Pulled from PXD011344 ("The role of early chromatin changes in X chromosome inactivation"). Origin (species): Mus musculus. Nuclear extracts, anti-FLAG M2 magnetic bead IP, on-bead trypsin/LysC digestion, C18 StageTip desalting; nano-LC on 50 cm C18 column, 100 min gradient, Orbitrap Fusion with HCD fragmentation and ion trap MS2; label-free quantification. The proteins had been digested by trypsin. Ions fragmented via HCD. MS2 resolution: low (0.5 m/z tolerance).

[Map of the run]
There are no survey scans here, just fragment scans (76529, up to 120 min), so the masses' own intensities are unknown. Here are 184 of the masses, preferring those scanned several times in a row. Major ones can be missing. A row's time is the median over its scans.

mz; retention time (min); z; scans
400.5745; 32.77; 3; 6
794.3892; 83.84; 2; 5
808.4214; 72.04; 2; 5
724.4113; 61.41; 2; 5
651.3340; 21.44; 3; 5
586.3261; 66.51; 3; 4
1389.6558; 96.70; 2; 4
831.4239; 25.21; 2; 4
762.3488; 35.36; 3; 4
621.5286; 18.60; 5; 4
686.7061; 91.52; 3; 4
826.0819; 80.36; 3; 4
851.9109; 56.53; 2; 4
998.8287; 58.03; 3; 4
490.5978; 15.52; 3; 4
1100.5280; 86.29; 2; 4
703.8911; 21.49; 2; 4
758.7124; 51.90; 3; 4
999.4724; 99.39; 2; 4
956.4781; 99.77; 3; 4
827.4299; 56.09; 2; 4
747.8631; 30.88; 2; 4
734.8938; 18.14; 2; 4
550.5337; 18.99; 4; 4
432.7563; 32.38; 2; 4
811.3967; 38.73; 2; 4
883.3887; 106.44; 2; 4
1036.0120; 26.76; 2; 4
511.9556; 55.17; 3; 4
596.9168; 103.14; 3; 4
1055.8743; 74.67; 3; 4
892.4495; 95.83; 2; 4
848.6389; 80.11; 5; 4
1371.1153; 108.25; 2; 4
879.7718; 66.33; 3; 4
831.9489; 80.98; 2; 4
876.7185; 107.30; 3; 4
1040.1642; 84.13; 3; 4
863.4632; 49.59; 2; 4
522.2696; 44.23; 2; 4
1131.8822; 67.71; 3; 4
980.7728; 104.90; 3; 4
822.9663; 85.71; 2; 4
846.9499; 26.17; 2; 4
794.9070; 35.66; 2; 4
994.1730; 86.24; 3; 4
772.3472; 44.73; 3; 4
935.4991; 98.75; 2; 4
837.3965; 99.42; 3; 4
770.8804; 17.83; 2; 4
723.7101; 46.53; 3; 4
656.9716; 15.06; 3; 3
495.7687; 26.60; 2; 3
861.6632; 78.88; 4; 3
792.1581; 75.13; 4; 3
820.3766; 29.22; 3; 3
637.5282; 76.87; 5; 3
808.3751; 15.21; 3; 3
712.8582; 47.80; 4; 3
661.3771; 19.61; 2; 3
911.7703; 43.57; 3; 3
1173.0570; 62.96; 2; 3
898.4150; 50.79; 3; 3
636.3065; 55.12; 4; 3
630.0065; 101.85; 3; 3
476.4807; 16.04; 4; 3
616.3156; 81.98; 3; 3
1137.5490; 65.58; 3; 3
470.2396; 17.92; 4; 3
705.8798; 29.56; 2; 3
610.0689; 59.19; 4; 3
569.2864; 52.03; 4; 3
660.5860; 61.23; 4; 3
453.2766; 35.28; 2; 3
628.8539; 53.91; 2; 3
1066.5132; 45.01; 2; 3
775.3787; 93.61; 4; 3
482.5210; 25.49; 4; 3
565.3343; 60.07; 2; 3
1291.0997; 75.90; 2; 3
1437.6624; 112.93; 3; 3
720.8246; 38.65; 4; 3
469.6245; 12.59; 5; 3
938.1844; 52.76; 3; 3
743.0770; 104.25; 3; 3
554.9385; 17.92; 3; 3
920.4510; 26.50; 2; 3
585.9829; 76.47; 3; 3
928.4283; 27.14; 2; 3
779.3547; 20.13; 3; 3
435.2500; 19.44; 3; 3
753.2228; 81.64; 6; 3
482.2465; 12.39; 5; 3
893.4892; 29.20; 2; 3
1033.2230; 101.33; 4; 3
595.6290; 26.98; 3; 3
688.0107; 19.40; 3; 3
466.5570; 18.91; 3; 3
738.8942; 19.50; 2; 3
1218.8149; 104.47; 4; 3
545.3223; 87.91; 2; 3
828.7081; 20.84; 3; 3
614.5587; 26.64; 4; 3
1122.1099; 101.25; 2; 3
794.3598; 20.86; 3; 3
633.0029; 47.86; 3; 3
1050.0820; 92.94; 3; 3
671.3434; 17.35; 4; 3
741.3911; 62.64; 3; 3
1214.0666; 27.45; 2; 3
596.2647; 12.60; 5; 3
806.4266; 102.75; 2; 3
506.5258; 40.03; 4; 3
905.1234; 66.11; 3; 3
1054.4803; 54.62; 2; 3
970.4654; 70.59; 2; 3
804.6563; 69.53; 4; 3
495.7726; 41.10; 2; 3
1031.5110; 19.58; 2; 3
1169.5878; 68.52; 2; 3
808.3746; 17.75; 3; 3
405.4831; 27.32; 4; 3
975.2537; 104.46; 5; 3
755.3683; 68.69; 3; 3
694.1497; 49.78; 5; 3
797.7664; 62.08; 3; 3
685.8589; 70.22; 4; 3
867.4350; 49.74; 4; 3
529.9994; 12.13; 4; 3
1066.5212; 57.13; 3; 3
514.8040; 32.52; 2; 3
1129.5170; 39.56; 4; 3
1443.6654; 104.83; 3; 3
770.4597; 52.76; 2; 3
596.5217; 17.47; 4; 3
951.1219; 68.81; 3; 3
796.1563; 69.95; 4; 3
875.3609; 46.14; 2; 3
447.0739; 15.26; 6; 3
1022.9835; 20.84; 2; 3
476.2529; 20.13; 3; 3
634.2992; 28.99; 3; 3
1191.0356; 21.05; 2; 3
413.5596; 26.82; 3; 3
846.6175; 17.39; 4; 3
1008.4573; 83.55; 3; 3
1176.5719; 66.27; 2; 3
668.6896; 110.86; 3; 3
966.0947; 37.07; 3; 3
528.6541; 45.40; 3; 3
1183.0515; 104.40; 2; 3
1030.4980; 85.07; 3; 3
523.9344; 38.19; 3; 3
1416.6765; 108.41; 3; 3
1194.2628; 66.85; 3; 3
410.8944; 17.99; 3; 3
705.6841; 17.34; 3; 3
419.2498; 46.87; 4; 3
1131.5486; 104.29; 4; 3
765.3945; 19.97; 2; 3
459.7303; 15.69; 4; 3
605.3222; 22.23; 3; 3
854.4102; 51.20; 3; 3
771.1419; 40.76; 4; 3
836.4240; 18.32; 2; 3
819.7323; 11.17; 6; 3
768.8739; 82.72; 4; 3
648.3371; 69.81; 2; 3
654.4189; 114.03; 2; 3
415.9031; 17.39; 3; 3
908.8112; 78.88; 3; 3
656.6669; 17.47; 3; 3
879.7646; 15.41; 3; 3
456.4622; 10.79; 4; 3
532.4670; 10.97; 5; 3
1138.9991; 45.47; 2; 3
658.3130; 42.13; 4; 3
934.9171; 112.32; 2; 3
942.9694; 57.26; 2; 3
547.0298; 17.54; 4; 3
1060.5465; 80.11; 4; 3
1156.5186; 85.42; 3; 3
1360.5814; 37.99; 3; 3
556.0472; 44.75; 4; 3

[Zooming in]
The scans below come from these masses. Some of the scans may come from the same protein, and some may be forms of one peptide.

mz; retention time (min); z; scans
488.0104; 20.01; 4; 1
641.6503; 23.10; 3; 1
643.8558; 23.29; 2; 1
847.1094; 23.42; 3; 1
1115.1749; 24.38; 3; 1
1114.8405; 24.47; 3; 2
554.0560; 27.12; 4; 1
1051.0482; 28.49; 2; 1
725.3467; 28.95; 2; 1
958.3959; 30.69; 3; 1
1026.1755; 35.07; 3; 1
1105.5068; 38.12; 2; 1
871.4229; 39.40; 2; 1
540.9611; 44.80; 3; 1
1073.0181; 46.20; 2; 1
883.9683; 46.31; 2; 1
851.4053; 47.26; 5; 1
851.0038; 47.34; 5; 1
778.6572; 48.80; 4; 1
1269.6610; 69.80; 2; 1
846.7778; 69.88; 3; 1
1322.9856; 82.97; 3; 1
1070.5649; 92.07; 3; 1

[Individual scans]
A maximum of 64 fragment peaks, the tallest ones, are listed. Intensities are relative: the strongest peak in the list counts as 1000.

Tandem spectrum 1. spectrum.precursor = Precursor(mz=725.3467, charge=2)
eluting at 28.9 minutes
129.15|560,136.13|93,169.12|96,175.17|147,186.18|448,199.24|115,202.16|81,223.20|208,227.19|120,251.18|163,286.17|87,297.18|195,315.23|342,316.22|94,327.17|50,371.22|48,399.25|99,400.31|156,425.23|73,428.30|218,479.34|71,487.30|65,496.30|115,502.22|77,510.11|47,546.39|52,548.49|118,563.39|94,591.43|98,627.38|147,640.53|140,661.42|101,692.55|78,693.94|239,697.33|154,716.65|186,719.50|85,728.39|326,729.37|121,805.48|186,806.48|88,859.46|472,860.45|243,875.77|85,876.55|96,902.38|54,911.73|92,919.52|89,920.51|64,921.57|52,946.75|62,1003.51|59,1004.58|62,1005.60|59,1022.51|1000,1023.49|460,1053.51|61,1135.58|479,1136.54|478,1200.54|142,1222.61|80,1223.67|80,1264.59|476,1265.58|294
Matched peaks: 175.17 [y1 +R], 425.23 [y3 +YS], 496.30 [y4 +A], 627.38 [y5 +M], 728.39 [y6 +T], 859.46 [y7 +M], 1022.51 [y8 +Y], 1135.58 [y9 +I], 1264.59 [y10 +E], 186.18 [b2 +GK], 315.23 [b3 +E], 428.30 [b4 +I], 591.43 [b5 +Y], 479.34 [y4-NH3], 1004.58 [y8-H2O], 169.12 [b2-NH3], 297.18 [b3-H2O], 805.48 [b7-H2O], 400.31 [a4], 563.39 [a5], 716.65 [parent-H2O(2+)], 136.13 [imm. Y], 729.37 [y6 13C], 806.48 [b7-H2O 13C], 860.45 [y7 13C], 1023.49 [y8 13C], 1265.58 [y10 13C]
Assignment: GKEIYMTMAYSR
How sure: 0.99

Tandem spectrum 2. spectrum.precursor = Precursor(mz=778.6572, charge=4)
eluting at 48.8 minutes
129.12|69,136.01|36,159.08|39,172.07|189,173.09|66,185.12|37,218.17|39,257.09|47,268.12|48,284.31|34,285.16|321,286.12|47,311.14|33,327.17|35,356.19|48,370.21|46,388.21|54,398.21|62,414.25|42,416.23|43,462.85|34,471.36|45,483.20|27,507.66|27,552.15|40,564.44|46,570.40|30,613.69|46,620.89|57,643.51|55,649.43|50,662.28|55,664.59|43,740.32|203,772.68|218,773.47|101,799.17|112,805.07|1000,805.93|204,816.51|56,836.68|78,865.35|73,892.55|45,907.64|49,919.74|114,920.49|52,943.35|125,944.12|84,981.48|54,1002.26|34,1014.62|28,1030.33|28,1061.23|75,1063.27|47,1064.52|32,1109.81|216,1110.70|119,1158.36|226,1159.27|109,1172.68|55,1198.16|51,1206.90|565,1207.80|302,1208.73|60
Matched peaks: 218.17 [y2 +AK], 414.25 [y4 +PV], 471.36 [y5 +G], 1014.62 [y9], 1172.68 [y11 +GT], 1061.23 [y19(2+)], 1109.81 [y20(2+) +P], 740.32 [y20(3+)], 1158.36 [y21(2+) +P], 772.68 [y21(3+)], 1206.90 [y22(2+) +P], 805.07 [y22(3+)], 919.74 [y26(3+)], 943.35 [y27(3+) +A], 172.07 [b2 +NG], 285.16 [b3 +I], 356.19 [b4 +A], 129.12 [y1-H2O], 268.12 [b3-NH3], 483.20 [b6-NH3], 257.09 [a3], 799.17 [y22-H2O(3+) or y22-NH3(3+)]
Assignment: NGIAGSSLPPPPIKHNMDIGTWDNKGPVAK
How sure: 0.90

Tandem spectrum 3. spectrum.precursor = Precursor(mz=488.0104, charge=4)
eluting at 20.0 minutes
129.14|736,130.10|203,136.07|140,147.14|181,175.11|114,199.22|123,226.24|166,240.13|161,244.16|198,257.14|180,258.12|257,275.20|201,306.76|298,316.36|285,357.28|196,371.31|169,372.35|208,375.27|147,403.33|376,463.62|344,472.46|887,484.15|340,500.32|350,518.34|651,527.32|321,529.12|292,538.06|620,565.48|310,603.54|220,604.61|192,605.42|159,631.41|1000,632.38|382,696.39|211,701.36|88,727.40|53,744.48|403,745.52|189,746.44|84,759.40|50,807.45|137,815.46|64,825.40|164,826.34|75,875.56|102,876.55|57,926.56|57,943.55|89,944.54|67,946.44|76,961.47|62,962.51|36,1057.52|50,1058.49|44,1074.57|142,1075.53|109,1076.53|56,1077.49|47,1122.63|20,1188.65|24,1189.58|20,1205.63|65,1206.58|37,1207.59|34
Matched peaks: 175.11 [y1 +R], 371.31 [b3 +LRT], 518.34 [b4 +F], 631.41 [b5 +L], 316.36 [b5(2+)], 759.40 [b6 +Q], 961.47 [b8 +DS], 527.32 [y4-H2O], 727.40 [y6-H2O], 500.32 [b4-H2O], 943.55 [b8-H2O], 472.46 [b8-H2O(2+)], 538.06 [y9(2+) or b9(2+)], 632.38 [b5 13C], 944.54 [b8-H2O 13C], 962.51 [b8 13C]
Assignment: LRTFLQDSNEVTAWLR
How sure: 0.99

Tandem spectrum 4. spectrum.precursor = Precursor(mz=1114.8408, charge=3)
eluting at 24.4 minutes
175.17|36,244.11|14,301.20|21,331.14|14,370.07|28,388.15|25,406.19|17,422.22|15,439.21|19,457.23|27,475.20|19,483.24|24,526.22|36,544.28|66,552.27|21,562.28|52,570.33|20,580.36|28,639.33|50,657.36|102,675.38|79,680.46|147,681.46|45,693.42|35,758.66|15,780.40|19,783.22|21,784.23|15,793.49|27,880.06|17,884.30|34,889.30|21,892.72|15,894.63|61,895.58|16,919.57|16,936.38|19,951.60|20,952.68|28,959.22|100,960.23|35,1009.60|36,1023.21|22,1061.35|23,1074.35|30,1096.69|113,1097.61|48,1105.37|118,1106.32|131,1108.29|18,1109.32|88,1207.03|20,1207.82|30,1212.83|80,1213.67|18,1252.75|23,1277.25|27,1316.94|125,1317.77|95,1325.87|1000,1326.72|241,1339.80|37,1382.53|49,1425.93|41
Matched peaks: 175.17 [y1 +R], 680.46 [y6], 793.49 [y7 +L], 894.63 [y8 +T], 1009.60 [y9 +D], 1096.69 [y10 +S], 1252.75 [y12 +GV], 1339.80 [y13 +S], 1105.37 [y21(2+)], 1212.83 [y23(2+) +SQ], 1277.25 [y24(2+) +E], 1325.87 [y25(2+) +P], 1425.93 [y27(2+) +SI], 406.19 [b5], 580.36 [b7 +SS], 693.42 [b8 +I], 1316.94 [y25-H2O(2+)], 301.20 [b4-H2O], 388.15 [b5-H2O], 562.28 [b7-H2O], 675.38 [b8-H2O], 552.27 [a7], 1109.32 [parent-H2O(3+)], 681.46 [y6 13C], 895.58 [y8 13C], 1097.61 [y10 13C]
Assignment: SGSSSSSIPESQSNHSNQSDSGVSDTLPTGHIR
How sure: 0.99

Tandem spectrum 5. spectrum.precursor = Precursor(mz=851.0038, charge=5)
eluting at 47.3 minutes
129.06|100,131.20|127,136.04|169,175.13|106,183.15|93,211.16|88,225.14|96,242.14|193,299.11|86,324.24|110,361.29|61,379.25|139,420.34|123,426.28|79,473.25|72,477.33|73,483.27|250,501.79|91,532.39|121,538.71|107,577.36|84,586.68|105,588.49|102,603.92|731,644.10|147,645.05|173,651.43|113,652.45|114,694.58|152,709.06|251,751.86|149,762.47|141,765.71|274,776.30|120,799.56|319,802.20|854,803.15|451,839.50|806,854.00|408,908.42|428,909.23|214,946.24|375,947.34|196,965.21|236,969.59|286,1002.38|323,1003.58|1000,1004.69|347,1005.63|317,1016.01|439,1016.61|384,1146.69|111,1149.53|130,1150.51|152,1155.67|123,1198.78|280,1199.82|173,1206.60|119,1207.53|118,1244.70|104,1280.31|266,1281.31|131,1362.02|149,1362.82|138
Matched peaks: 175.13 [y1 +R], 477.33 [y4 +SSQ], 839.50 [y7 +PQH], 420.34 [y7(2+)], 1002.38 [y8 +Y], 501.79 [y8(2+)], 1149.53 [y9 +F], 1198.78 [y21(2+)], 799.56 [y21(3+)], 1280.31 [y22(2+) +Y], 854.00 [y22(3+)], 1362.02 [y23(2+) +Y], 1016.01 [y26(3+) +PLL], 242.14 [b2 +IQ], 379.25 [b3 +H], 299.11 [b5(2+) +SM], 1206.60 [b10], 603.92 [b10(2+)], 652.45 [b11(2+) +P], 709.06 [b12(2+) +L], 765.71 [b13(2+) +L], 1150.51 [b20(2+)], 225.14 [b2-NH3], 361.29 [b3-H2O], 908.42 [y23(3+) or y15(2+)], 136.04 [imm. Y]
Assignment: IQHSMHYGHDPLLYYSQTAGHILSSQHFYPQHSSQR
How sure: 0.99

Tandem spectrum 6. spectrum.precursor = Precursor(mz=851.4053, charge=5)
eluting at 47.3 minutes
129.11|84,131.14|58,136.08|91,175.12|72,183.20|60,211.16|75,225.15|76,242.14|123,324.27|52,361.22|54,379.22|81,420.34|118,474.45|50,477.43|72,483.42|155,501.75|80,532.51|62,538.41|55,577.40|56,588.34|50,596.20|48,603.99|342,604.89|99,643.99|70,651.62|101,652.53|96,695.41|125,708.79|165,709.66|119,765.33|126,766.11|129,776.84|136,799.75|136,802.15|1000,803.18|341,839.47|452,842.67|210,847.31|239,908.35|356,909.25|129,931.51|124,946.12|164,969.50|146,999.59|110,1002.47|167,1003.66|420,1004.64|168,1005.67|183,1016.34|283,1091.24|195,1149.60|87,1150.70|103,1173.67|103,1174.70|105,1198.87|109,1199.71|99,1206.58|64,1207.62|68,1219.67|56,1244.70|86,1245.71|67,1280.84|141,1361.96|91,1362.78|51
Matched peaks: 175.12 [y1 +R], 477.43 [y4 +SSQ], 839.47 [y7 +PQH], 420.34 [y7(2+)], 1002.47 [y8 +Y], 501.75 [y8(2+)], 1149.60 [y9 +F], 643.99 [y10(2+) +H], 1091.24 [y19(2+)], 1198.87 [y21(2+) +SQ], 799.75 [y21(3+)], 1361.96 [y23(2+) +YY], 908.35 [y23(3+)], 946.12 [y24(3+) +L], 242.14 [b2 +IQ], 379.22 [b3 +H], 1206.58 [b10], 603.99 [b10(2+)], 708.79 [b12(2+) +PL], 765.33 [b13(2+) +L], 1150.70 [b20(2+)], 596.20 [y5-H2O], 225.15 [b2-NH3], 361.22 [b3-H2O], 136.08 [imm. Y]
Assignment: IQHSMHYGHDPLLYYSQTAGHILSSQHFYPQHSSQR via the M+2 peak
How sure: 0.40
Alternatives: IQHSMHYGHDPLLYYSQ[+0.9840]TAGHILSSQHFYPQHSSQR via the M+1 peak, 0.35; IQHSMHYGHDPLLYYSQTAGHILSSQ[+0.9840]HFYPQHSSQR via the M+1 peak, 0.20
The extra dalton could be deamidation or an isotope peak.

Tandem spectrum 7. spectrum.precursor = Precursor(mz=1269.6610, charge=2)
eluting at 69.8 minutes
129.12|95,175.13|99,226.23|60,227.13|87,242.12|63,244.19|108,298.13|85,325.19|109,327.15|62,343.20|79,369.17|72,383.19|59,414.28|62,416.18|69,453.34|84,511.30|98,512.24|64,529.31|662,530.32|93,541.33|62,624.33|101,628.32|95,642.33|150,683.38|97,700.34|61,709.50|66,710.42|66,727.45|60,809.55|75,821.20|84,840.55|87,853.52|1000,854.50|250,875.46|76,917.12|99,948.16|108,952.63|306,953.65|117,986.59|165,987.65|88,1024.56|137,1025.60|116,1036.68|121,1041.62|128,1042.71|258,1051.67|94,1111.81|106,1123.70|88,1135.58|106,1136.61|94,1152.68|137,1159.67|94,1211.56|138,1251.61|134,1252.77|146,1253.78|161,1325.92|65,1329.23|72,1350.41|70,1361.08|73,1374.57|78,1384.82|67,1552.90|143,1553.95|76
Matched peaks: 244.19 [y2 +PK], 628.32 [y6], 853.52 [y8 +PQ], 952.63 [y9 +V], 1051.67 [y10 +V], 1152.68 [y11 +T], 1253.78 [y12 +T], 1384.82 [y13 +M], 1552.90 [y15 +PA], 343.20 [b3 +LTQ], 642.33 [b6 +ADI], 986.59 [b9 +SEQ], 129.12 [y1-H2O], 226.23 [y2-H2O], 227.13 [y2-NH3], 1135.58 [y11-NH3], 325.19 [b3-H2O], 624.33 [b6-H2O], 840.55 [b8-H2O], 511.30 [b5-H2O or y5-H2O], 529.31 [y5 or b5], 854.50 [y8 13C], 953.65 [y9 13C], 987.65 [b9 13C], 1553.95 [y15 13C]
Assignment: LTQADISEQPAMTTVVPQVPTSPK
How sure: 0.99

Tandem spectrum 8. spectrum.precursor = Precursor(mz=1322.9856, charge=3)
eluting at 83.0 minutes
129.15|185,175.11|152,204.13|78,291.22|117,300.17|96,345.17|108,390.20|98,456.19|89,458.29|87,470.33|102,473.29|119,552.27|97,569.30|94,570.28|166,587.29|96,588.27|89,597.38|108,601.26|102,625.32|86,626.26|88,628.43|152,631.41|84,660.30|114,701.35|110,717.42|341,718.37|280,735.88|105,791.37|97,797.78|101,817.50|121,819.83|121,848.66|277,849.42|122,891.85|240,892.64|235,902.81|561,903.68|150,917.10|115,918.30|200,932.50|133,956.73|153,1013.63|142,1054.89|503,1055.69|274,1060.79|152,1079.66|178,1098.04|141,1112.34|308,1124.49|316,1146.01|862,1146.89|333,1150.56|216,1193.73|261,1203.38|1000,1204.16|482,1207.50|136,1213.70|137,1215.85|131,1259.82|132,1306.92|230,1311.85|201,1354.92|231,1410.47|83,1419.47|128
Matched peaks: 204.13 [y2 +GK], 291.22 [y3 +S], 390.20 [y4 +V], 717.42 [y7 +PTE], 932.50 [y9 +SK], 1079.66 [y10 +F], 1150.56 [y11 +A], 848.66 [y16(2+)], 956.73 [y18(2+) +ES], 1054.89 [y20(2+) +PV], 1112.34 [y21(2+) +D], 1311.85 [y25(2+)], 1419.47 [y27(2+) +QS], 175.11 [b2 +SS], 345.17 [b4 +IG], 473.29 [b5 +Q], 587.29 [b6 +N], 817.50 [b8 +MV], 918.30 [b9 +T], 129.15 [y1-H2O], 456.19 [b5-NH3], 569.30 [b6-H2O], 570.28 [b6-NH3], 701.35 [b7-NH3], 1013.63 [b10-H2O]
Assignment: SSIGQNMVTIVQSN[+0.9840]GNLDPVESPEGYVAFSKPTEVSGK
How sure: 0.35
Alternatives: SSIGQNMVTIVQSNGNLDPVESPEGYVAFSKPTEVSGK via the M+1 peak, 0.15; SSIGQNMVTIVQSNGN[+0.9840]LDPVESPEGYVAFSKPTEVSGK, 0.10; SSIGQNMVTIVQ[+0.9840]SNGNLDPVESPEGYVAFSKPTEVSGK, 0.05

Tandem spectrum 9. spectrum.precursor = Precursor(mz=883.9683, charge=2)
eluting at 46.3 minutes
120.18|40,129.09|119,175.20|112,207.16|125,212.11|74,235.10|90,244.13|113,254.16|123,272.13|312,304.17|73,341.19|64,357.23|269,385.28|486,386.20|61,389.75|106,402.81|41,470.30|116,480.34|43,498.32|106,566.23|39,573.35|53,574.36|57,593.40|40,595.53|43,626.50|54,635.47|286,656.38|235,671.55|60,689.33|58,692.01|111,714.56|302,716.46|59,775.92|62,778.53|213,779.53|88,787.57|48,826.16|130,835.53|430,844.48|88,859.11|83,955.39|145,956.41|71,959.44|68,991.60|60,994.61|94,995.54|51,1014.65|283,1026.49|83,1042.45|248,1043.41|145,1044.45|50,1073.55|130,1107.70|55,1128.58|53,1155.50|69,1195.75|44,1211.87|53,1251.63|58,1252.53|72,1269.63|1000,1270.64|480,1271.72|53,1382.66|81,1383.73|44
Matched peaks: 716.46 [y6], 959.44 [y8 +NE], 1073.55 [y9 +N], 1269.63 [y11 +PV], 635.47 [y11(2+)], 1382.66 [y12 +L], 692.01 [y12(2+)], 272.13 [b3 +ITG], 385.28 [b4 +L], 498.32 [b5 +L], 595.53 [b6 +P], 129.09 [y1-H2O], 1155.50 [y10-NH3], 1251.63 [y11-H2O], 1252.53 [y11-NH3], 254.16 [b3-H2O], 480.34 [b5-H2O], 357.23 [a4], 470.30 [a5], 244.13 [y2 or a3], 386.20 [b4 13C], 1270.64 [y11 13C], 1383.73 [y12 13C]
Assignment: ITGLLPVNNEDQQTPK
How sure: 0.99

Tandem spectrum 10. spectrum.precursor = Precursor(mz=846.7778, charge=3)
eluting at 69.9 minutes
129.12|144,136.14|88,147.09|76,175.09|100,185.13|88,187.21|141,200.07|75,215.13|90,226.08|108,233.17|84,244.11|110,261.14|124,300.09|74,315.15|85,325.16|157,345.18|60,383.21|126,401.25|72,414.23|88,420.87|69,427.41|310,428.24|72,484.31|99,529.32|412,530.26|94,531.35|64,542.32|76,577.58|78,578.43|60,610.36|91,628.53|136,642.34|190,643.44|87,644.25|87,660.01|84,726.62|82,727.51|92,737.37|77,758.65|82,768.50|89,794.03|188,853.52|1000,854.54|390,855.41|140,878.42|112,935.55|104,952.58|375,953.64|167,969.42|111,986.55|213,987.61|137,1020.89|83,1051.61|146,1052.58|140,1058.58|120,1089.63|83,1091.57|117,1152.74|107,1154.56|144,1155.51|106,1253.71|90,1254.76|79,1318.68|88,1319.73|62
Same neutral mass as scan 7, at another charge and at about the same time. Recurring here: scan 7's b9, y2, y6, y8, y9, y10, y11 and y12.
Matched peaks: 147.09 [y1 +K], 244.11 [y2 +P], 628.53 [y6], 853.52 [y8 +PQ], 427.41 [y8(2+)], 952.58 [y9 +V], 1051.61 [y10 +V], 1152.74 [y11 +T], 1253.71 [y12 +T], 215.13 [b2 +LT], 414.23 [b4 +QA], 642.34 [b6 +DI], 986.55 [b9 +SEQ], 542.32 [b10(2+) +P], 1154.56 [b11 +A], 794.03 [b15(2+)], 129.12 [y1-H2O], 226.08 [y2-H2O], 610.36 [y6-H2O], 935.55 [y9-NH3], 1089.63 [y21-H2O(2+)], 325.16 [b3-H2O], 969.42 [b9-NH3], 187.21 [a2], 315.15 [a3 or y6(2+)], 529.32 [y5 or b5], 854.54 [y8 13C], 953.64 [y9 13C], 987.61 [b9 13C], 1155.51 [b11 13C], 1254.76 [y12 13C]
Assignment: LTQADISEQPAMTTVVPQVPTSPK
How sure: 0.99

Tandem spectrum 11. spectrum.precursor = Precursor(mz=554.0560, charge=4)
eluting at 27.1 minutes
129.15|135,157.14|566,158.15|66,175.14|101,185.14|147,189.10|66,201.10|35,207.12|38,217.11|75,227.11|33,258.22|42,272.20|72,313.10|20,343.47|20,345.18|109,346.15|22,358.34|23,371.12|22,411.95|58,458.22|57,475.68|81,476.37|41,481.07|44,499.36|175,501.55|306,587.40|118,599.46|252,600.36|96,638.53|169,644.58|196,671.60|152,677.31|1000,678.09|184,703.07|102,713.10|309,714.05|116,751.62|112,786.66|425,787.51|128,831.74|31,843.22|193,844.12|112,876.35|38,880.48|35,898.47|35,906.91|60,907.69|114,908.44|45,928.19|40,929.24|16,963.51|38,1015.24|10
Matched peaks: 175.14 [y1 +R], 411.95 [y6(2+)], 644.58 [y10(2+)], 713.10 [y11(2+) +H], 475.68 [y11(3+)], 786.66 [y12(2+) +F], 843.22 [y13(2+) +L], 906.91 [y14(2+) +Q], 677.31 [y16(3+) +SE], 185.14 [b2 +AI], 272.20 [b3 +S], 908.44 [b8-H2O], 157.14 [a2 or y1-H2O]
Assignment: AISEQLFHSQIHHLQIRR
How sure: 0.99

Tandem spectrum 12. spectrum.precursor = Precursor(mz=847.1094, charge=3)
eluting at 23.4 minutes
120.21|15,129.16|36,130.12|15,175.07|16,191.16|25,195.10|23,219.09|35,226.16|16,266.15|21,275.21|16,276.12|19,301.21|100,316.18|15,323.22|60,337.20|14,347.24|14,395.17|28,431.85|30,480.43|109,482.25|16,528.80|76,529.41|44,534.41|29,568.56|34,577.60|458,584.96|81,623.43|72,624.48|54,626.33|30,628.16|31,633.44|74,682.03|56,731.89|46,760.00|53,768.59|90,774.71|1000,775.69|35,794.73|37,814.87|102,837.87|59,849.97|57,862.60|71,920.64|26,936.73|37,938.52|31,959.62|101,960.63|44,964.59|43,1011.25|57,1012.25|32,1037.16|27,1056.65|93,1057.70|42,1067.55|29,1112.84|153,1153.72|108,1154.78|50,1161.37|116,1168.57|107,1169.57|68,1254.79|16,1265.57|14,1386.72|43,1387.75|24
Matched peaks: 301.21 [y3 +PGK], 623.43 [y6 +PPK], 862.60 [y9 +PAA], 431.85 [y9(2+)], 959.62 [y10 +P], 480.43 [y10(2+)], 1056.65 [y11 +P], 1153.72 [y12 +P], 577.60 [y12(2+)], 1254.79 [y13 +T], 628.16 [y13(2+)], 920.64 [y19(2+)], 1112.84 [y23(2+)], 1161.37 [y24(2+) +P], 774.71 [y24(3+)], 219.09 [b2 +FA], 316.18 [b3 +P], 1386.72 [b14], 1168.57 [b24(2+)], 129.16 [y1-H2O], 768.59 [y24-H2O(3+)], 395.17 [b4-H2O], 191.16 [a2], 960.63 [y10 13C], 1057.70 [y11 13C], 1154.78 [y12 13C], 1387.75 [b14 13C]
Assignment: FAPPAESGSPSKETPPPPAAPPKPGK
How sure: 0.90

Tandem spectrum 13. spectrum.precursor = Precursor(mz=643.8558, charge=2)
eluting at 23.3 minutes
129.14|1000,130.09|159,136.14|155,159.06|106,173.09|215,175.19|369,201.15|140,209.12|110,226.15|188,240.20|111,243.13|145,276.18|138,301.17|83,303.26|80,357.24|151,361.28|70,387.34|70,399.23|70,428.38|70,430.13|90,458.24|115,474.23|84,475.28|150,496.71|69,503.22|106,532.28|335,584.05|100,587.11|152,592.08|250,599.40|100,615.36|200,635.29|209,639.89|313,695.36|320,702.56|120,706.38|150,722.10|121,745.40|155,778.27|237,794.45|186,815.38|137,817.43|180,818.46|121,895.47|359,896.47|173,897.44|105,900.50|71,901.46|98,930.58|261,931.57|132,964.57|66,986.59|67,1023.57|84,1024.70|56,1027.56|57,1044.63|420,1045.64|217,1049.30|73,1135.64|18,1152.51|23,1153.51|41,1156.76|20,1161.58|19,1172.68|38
Matched peaks: 175.19 [y1 +R], 361.28 [y3 +VS], 474.23 [y4 +L], 702.56 [y6 +EV], 817.43 [y7 +D], 930.58 [y8 +L], 1044.63 [y9 +N], 1172.68 [y10 +K], 587.11 [y10(2+)], 243.13 [b2 +NK], 357.24 [b3 +N], 1027.56 [y9-NH3], 226.15 [b2-NH3], 818.46 [y7 13C], 931.57 [y8 13C], 1045.64 [y9 13C]
Assignment: NKNLDEVLVSR
How sure: 0.99

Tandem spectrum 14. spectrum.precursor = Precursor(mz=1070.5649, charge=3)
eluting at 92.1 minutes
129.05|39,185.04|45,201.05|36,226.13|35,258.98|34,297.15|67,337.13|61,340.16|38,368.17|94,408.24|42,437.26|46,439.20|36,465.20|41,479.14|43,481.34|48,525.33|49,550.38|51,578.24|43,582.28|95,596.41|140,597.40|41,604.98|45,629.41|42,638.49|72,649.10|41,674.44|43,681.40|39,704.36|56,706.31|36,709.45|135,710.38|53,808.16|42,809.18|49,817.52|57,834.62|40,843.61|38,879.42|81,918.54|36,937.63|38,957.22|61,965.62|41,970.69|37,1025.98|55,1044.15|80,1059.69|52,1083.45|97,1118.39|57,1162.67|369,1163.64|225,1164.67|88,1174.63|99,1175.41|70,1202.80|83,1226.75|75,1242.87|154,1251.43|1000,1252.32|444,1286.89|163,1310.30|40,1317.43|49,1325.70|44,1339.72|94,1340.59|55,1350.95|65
Matched peaks: 817.52 [y7], 1162.67 [y10 +PTF], 582.28 [y10(2+)], 1083.45 [y20(2+)], 1202.80 [y23(2+) +PAA], 1251.43 [y24(2+) +P], 1286.89 [y25(2+) +A], 1350.95 [y27(2+) +GA], 439.20 [b4], 709.45 [b8], 129.05 [y1-H2O], 710.38 [b8 13C], 1163.64 [y10 13C]
Assignment: IDLPAGAAPPAAPDAGSDFTVIPTFVTENKVK
How sure: 0.90

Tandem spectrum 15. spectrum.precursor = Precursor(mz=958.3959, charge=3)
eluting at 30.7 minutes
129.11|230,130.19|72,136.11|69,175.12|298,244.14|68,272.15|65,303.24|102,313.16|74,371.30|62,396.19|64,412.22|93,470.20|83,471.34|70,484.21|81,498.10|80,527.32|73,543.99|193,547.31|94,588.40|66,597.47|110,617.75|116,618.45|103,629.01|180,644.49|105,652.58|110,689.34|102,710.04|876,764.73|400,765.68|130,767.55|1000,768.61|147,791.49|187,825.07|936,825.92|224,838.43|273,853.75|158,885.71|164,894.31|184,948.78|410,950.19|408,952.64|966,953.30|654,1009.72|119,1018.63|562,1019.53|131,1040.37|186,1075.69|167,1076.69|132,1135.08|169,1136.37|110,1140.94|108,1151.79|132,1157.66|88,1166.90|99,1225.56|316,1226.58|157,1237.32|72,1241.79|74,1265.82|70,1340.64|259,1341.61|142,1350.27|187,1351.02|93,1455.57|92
Matched peaks: 175.12 [y1 +R], 838.43 [y8], 953.30 [y9 +D], 1040.37 [y10 +S], 1225.56 [y12 +AN], 1340.64 [y13 +D], 1455.57 [y14 +D], 1135.08 [y21(2+)], 313.16 [b2 +RR], 303.24 [b4(2+) +YE], 527.32 [b8(2+)], 652.58 [b10(2+) +YS], 710.04 [b11(2+) +D], 825.07 [b13(2+) +DD], 1018.63 [b17(2+)], 1140.94 [b20(2+) +ASS], 588.40 [b4-NH3], 1009.72 [b17-H2O(2+)], 129.11 [a1], 767.55 [b12(2+) or y7], 1350.27 [b24(2+) or y24-H2O(2+)], 952.64 [parent-H2O(3+)], 136.11 [imm. Y], 1226.58 [y12 13C], 1341.61 [y13 13C]
Assignment: RRYEPYGMYSDDDANSDASSVCSER
How sure: 0.99

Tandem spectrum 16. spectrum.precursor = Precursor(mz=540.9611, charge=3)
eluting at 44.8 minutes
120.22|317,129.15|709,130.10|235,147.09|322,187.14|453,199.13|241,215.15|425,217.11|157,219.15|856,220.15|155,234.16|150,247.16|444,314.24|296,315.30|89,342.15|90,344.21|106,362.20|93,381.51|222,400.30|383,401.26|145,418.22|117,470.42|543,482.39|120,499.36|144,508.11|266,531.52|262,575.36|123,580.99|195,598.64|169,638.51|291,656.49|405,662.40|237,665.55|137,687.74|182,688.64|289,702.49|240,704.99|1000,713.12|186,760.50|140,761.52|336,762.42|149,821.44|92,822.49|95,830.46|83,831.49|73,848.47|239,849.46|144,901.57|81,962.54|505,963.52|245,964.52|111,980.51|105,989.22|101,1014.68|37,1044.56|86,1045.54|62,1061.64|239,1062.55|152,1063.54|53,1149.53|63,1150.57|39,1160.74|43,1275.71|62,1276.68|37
Matched peaks: 147.09 [y1 +K], 400.30 [y3 +PR], 499.36 [y4 +V], 662.40 [y5 +Y], 848.47 [y7 +GE], 962.54 [y8 +N], 1061.64 [y9 +V], 531.52 [y9(2+)], 1160.74 [y10 +V], 580.99 [y10(2+)], 1275.71 [y11 +D], 638.51 [y11(2+)], 687.74 [y12(2+) +V], 761.52 [y13(2+) +F], 508.11 [y13(3+)], 247.16 [b2 +VF], 830.46 [b8], 129.15 [y1-H2O], 1044.56 [y9-NH3], 219.15 [a2], 120.22 [imm. F], 401.26 [y3 13C], 849.46 [y7 13C], 963.52 [y8 13C], 1045.54 [y9-NH3 13C], 1062.55 [y9 13C], 1276.68 [y11 13C]
Assignment: VFVDVVNGEYVPRK
How sure: 0.99

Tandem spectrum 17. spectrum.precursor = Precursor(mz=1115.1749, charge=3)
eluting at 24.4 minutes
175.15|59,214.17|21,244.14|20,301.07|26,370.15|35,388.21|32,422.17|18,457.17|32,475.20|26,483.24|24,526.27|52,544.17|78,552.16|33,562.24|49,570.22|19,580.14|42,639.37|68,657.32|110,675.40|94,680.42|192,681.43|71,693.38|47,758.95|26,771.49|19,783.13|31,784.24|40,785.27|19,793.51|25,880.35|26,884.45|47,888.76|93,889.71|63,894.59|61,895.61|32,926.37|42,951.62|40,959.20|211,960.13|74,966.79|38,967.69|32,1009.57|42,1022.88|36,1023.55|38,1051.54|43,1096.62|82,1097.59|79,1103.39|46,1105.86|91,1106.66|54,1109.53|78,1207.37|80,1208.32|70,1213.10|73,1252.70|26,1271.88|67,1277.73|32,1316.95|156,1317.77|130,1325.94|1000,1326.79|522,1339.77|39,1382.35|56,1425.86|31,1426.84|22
Matched peaks: 175.15 [y1 +R], 680.42 [y6], 793.51 [y7 +L], 894.59 [y8 +T], 1009.57 [y9 +D], 1096.62 [y10 +S], 1252.70 [y12 +GV], 1339.77 [y13 +S], 1325.94 [y25(2+)], 1382.35 [y26(2+) +I], 1425.86 [y27(2+) +S], 580.14 [b7], 693.38 [b8 +I], 214.17 [b3-H2O], 301.07 [b4-H2O], 388.21 [b5-H2O], 475.20 [b6-H2O], 562.24 [b7-H2O], 675.40 [b8-H2O], 1316.95 [y25-H2O(2+) or y25-NH3(2+)], 681.43 [y6 13C], 895.61 [y8 13C]
Assignment: SGSSSSSIPESQSNHSNQSDSGVSDTLPTGHIR via the M+1 peak
How sure: 0.40
Alternatives: SGSSSSSIPESQSN[+0.9840]HSNQSDSGVSDTLPTGHIR, 0.15; SGSSSSSIPESQSNHSNQ[+0.9840]SDSGVSDTLPTGHIR, 0.15; SGSSSSSIPESQSNHSN[+0.9840]QSDSGVSDTLPTGHIR, 0.10

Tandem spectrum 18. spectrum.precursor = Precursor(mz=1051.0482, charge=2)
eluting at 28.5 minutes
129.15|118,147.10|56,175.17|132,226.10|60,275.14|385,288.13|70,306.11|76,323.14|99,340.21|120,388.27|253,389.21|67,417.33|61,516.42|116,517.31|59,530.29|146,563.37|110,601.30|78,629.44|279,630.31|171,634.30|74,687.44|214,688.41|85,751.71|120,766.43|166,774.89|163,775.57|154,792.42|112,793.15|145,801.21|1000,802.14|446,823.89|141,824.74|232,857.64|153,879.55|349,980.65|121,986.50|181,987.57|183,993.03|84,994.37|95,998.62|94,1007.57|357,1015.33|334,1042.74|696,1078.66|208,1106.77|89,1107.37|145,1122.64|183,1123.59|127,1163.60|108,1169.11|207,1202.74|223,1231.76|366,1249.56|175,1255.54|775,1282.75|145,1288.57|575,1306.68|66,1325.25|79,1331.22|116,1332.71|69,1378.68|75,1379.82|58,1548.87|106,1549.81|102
Matched peaks: none
Assignment: no peptide assigned

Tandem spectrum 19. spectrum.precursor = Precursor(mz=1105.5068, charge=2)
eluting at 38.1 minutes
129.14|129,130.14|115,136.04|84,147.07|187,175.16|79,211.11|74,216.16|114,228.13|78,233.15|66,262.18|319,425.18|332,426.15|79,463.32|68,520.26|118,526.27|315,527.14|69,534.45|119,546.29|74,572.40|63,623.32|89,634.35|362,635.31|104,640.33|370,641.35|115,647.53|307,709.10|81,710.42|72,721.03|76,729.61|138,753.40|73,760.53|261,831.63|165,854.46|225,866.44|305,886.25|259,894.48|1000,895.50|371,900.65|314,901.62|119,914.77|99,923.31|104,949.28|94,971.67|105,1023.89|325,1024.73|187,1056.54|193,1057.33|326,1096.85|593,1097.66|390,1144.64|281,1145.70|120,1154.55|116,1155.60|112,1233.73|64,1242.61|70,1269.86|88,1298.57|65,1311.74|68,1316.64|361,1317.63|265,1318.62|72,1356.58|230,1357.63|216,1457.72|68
Matched peaks: 147.07 [y1 +K], 262.18 [y2 +D], 425.18 [y3 +Y], 526.27 [y4 +T], 640.33 [y5 +N], 753.40 [y6 +I], 854.46 [y7 +T], 1056.54 [y9 +SD], 1316.64 [y11 +PY], 228.13 [b2 +AR], 520.26 [b4 +EY], 634.35 [b5 +N], 894.48 [b7 +PY], 1154.55 [b9 +PY], 1356.58 [b11 +SD], 1457.72 [b12 +T], 729.61 [b12(2+)], 129.14 [y1-H2O], 623.32 [y5-NH3], 1298.57 [y11-H2O], 211.11 [b2-NH3], 866.44 [a7], 1096.85 [parent-H2O(2+)], 136.04 [imm. Y], 426.15 [y3 13C], 527.14 [y4 13C], 635.31 [b5 13C], 641.35 [y5 13C], 895.50 [b7 13C], 1317.63 [y11 13C], 1357.63 [b11 13C]
Assignment: AREYNPYPYSDTINTYDK
How sure: 0.99

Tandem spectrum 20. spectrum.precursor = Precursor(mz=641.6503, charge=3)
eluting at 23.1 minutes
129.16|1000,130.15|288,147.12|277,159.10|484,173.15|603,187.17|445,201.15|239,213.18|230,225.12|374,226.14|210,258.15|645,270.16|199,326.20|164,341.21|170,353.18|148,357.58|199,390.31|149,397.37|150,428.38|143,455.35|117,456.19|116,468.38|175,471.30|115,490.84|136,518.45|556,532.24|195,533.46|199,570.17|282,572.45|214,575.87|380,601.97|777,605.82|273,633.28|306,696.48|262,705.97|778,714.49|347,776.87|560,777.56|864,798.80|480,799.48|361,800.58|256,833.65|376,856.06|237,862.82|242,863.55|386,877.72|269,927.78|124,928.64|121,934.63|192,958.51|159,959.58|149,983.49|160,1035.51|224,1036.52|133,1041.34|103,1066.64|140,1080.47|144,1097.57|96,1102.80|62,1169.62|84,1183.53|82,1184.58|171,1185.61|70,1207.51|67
Matched peaks: none
Assignment: unknown

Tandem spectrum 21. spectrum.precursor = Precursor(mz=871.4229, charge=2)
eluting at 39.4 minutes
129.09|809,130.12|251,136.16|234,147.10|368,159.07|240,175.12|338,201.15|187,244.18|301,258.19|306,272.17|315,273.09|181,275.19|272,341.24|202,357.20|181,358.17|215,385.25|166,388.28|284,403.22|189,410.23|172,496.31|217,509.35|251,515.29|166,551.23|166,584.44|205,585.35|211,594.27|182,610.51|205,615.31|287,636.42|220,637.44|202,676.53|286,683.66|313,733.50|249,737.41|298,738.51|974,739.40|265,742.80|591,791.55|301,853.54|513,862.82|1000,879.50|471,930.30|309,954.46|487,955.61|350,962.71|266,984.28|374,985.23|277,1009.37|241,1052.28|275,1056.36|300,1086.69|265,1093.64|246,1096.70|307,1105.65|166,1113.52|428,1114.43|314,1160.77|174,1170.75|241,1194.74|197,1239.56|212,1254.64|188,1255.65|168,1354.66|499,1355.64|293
Matched peaks: 147.10 [y1 +K], 275.19 [y2 +Q], 388.28 [y3 +L], 676.53 [y11(2+)], 1239.56 [b10], 1354.66 [b11 +D], 129.09 [y1-H2O], 615.31 [y5-NH3], 244.18 [b2-H2O], 1093.64 [b9-NH3], 733.50 [y6 or b6], 1009.37 [b8 or y8], 862.82 [parent-H2O(2+)], 1355.64 [b11 13C]
Assignment: NFESRVEFTEDLQK
How sure: 0.99

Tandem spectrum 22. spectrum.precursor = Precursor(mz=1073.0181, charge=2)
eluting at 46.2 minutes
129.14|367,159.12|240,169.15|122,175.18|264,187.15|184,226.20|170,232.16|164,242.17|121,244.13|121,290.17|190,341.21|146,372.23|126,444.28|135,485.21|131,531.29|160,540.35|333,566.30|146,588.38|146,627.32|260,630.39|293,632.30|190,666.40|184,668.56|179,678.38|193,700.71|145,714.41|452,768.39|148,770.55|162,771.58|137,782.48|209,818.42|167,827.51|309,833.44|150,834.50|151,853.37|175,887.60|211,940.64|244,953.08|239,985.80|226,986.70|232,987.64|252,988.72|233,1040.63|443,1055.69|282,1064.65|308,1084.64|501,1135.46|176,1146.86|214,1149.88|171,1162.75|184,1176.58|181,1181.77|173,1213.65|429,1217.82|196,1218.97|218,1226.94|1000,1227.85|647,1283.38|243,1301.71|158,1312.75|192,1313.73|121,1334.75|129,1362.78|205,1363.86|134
Matched peaks: 540.35 [y4], 627.32 [y5 +S], 714.41 [y6 +S], 827.51 [y7 +I], 940.64 [y8 +I], 1084.64 [y10 +GS], 1213.65 [y11 +E], 1312.75 [y12 +V], 632.30 [b7], 833.44 [b9 +SN], 372.23 [b5-H2O], 485.21 [b6-H2O], 1301.71 [b14-NH3], 175.18 [b2 or y1], 1313.73 [y12 13C]
Assignment: SSAGSLESNVEGSIISSPHMR
How sure: 0.99

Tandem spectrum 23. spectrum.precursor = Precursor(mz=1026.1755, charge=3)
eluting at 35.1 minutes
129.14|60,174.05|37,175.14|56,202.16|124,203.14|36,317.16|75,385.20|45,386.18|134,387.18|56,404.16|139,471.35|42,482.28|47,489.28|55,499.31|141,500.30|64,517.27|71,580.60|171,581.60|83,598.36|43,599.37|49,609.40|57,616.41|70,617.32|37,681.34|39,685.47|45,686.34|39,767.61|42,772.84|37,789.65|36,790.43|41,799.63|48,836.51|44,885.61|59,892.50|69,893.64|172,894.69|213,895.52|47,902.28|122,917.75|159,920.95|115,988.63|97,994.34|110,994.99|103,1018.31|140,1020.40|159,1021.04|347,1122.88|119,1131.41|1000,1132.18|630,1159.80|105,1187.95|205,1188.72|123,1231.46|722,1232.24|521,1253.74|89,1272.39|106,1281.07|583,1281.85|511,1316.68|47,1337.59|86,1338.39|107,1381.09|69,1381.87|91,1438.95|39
Matched peaks: 1018.31 [y19(2+)], 1131.41 [y21(2+) +PQ], 1187.95 [y22(2+) +L], 1231.46 [y23(2+) +S], 1281.07 [y24(2+) +V], 1337.59 [y25(2+) +I], 1381.09 [y26(2+) +S], 920.95 [y26(3+)], 202.16 [b2 +NS], 317.16 [b3 +D], 404.16 [b4 +S], 517.27 [b5 +I], 616.41 [b6 +V], 129.14 [y1-H2O], 386.18 [b4-H2O], 499.31 [b5-H2O], 598.36 [b6-H2O], 599.37 [b6-NH3], 174.05 [a2], 489.28 [a5], 917.75 [y17(2+) or b18(2+)], 1020.40 [parent-H2O(3+)], 500.30 [b5-H2O 13C], 617.32 [b6 13C]
Assignment: NSDSIVSLPQSDRSSSSSQESLNRPLSAK
How sure: 0.90

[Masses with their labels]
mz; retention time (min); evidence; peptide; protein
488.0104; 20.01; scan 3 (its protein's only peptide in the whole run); LRTFLQDSNEVTAWLR; Sptbn5 (rests on one peptide)
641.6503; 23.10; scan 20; no label; -
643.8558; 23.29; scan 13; NKNLDEVLVSR; Rex2
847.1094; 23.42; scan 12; FAPPAESGSPSKETPPPPAAPPKPGK; Raph1
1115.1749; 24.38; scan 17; SGSSSSSIPESQSNHSNQSDSGVSDTLPTGHIR via the M+1 peak (only a guess); Raph1, if the peptide is right
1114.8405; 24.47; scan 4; SGSSSSSIPESQSNHSNQSDSGVSDTLPTGHIR; Raph1
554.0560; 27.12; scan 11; AISEQLFHSQIHHLQIRR; Alg13
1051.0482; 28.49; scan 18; no label; -
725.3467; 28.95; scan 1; GKEIYMTMAYSR; Alg13
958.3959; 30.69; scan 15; RRYEPYGMYSDDDANSDASSVCSER; Clasp1
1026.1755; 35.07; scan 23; NSDSIVSLPQSDRSSSSSQESLNRPLSAK; Clasp1
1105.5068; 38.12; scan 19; AREYNPYPYSDTINTYDK; Clasp1
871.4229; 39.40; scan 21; NFESRVEFTEDLQK; Uri1
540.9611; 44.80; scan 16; VFVDVVNGEYVPRK; Uri1
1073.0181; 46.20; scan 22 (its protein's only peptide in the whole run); SSAGSLESNVEGSIISSPHMR; Iqsec1 (rests on one peptide)
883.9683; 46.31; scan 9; ITGLLPVNNEDQQTPK; Ccp110
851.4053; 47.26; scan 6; IQHSMHYGHDPLLYYSQTAGHILSSQHFYPQHSSQR via the M+2 peak (uncertain); Alg13
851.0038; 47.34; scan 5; IQHSMHYGHDPLLYYSQTAGHILSSQHFYPQHSSQR; Alg13
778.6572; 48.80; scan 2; NGIAGSSLPPPPIKHNMDIGTWDNKGPVAK; Ythdf2
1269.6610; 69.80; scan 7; LTQADISEQPAMTTVVPQVPTSPK; Raph1
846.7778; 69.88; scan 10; LTQADISEQPAMTTVVPQVPTSPK; Raph1
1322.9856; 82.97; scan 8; SSIGQNMVTIVQSN[+0.9840]GNLDPVESPEGYVAFSKPTEVSGK (only a guess); Tfrc, if the peptide is right
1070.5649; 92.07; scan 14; IDLPAGAAPPAAPDAGSDFTVIPTFVTENKVK; Ccp110

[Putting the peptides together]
- Scans 1, 5, 6 and 11: 3 peptides of UDP-N-acetylglucosamine transferase subunit ALG13 (Alg13, Q9D8C3). These scans cover residues 240-257, 589-600 and 609-644 of its 1166 residues.
- Scans 4, 7, 10 and 12: 3 peptides of Ras association (RalGDS/AF-6) and pleckstrin homology domains 1 (Raph1, F2Z3U3). These scans cover residues 537-569, 1019-1044 and 1148-1171 of its 1266 residues. Scan 17 may belong here too.
- Scans 9 and 14: 2 peptides of Centriolar coiled-coil protein of 110 kDa (Ccp110, Q7TSH4). These scans cover residues 142-157 and 322-353 of its 1004 residues.
- Scans 15, 19 and 23: 3 peptides of CLIP-associating protein 1 (Clasp1, Q80TV8). These scans cover residues 542-570, 811-835 and 1258-1275 of its 1535 residues.
- Scans 16 and 21: 2 peptides of Unconventional prefoldin RPB5 interactor (Uri1, Q3TLD5). These scans cover residues 135-148 and 391-404 of its 531 residues.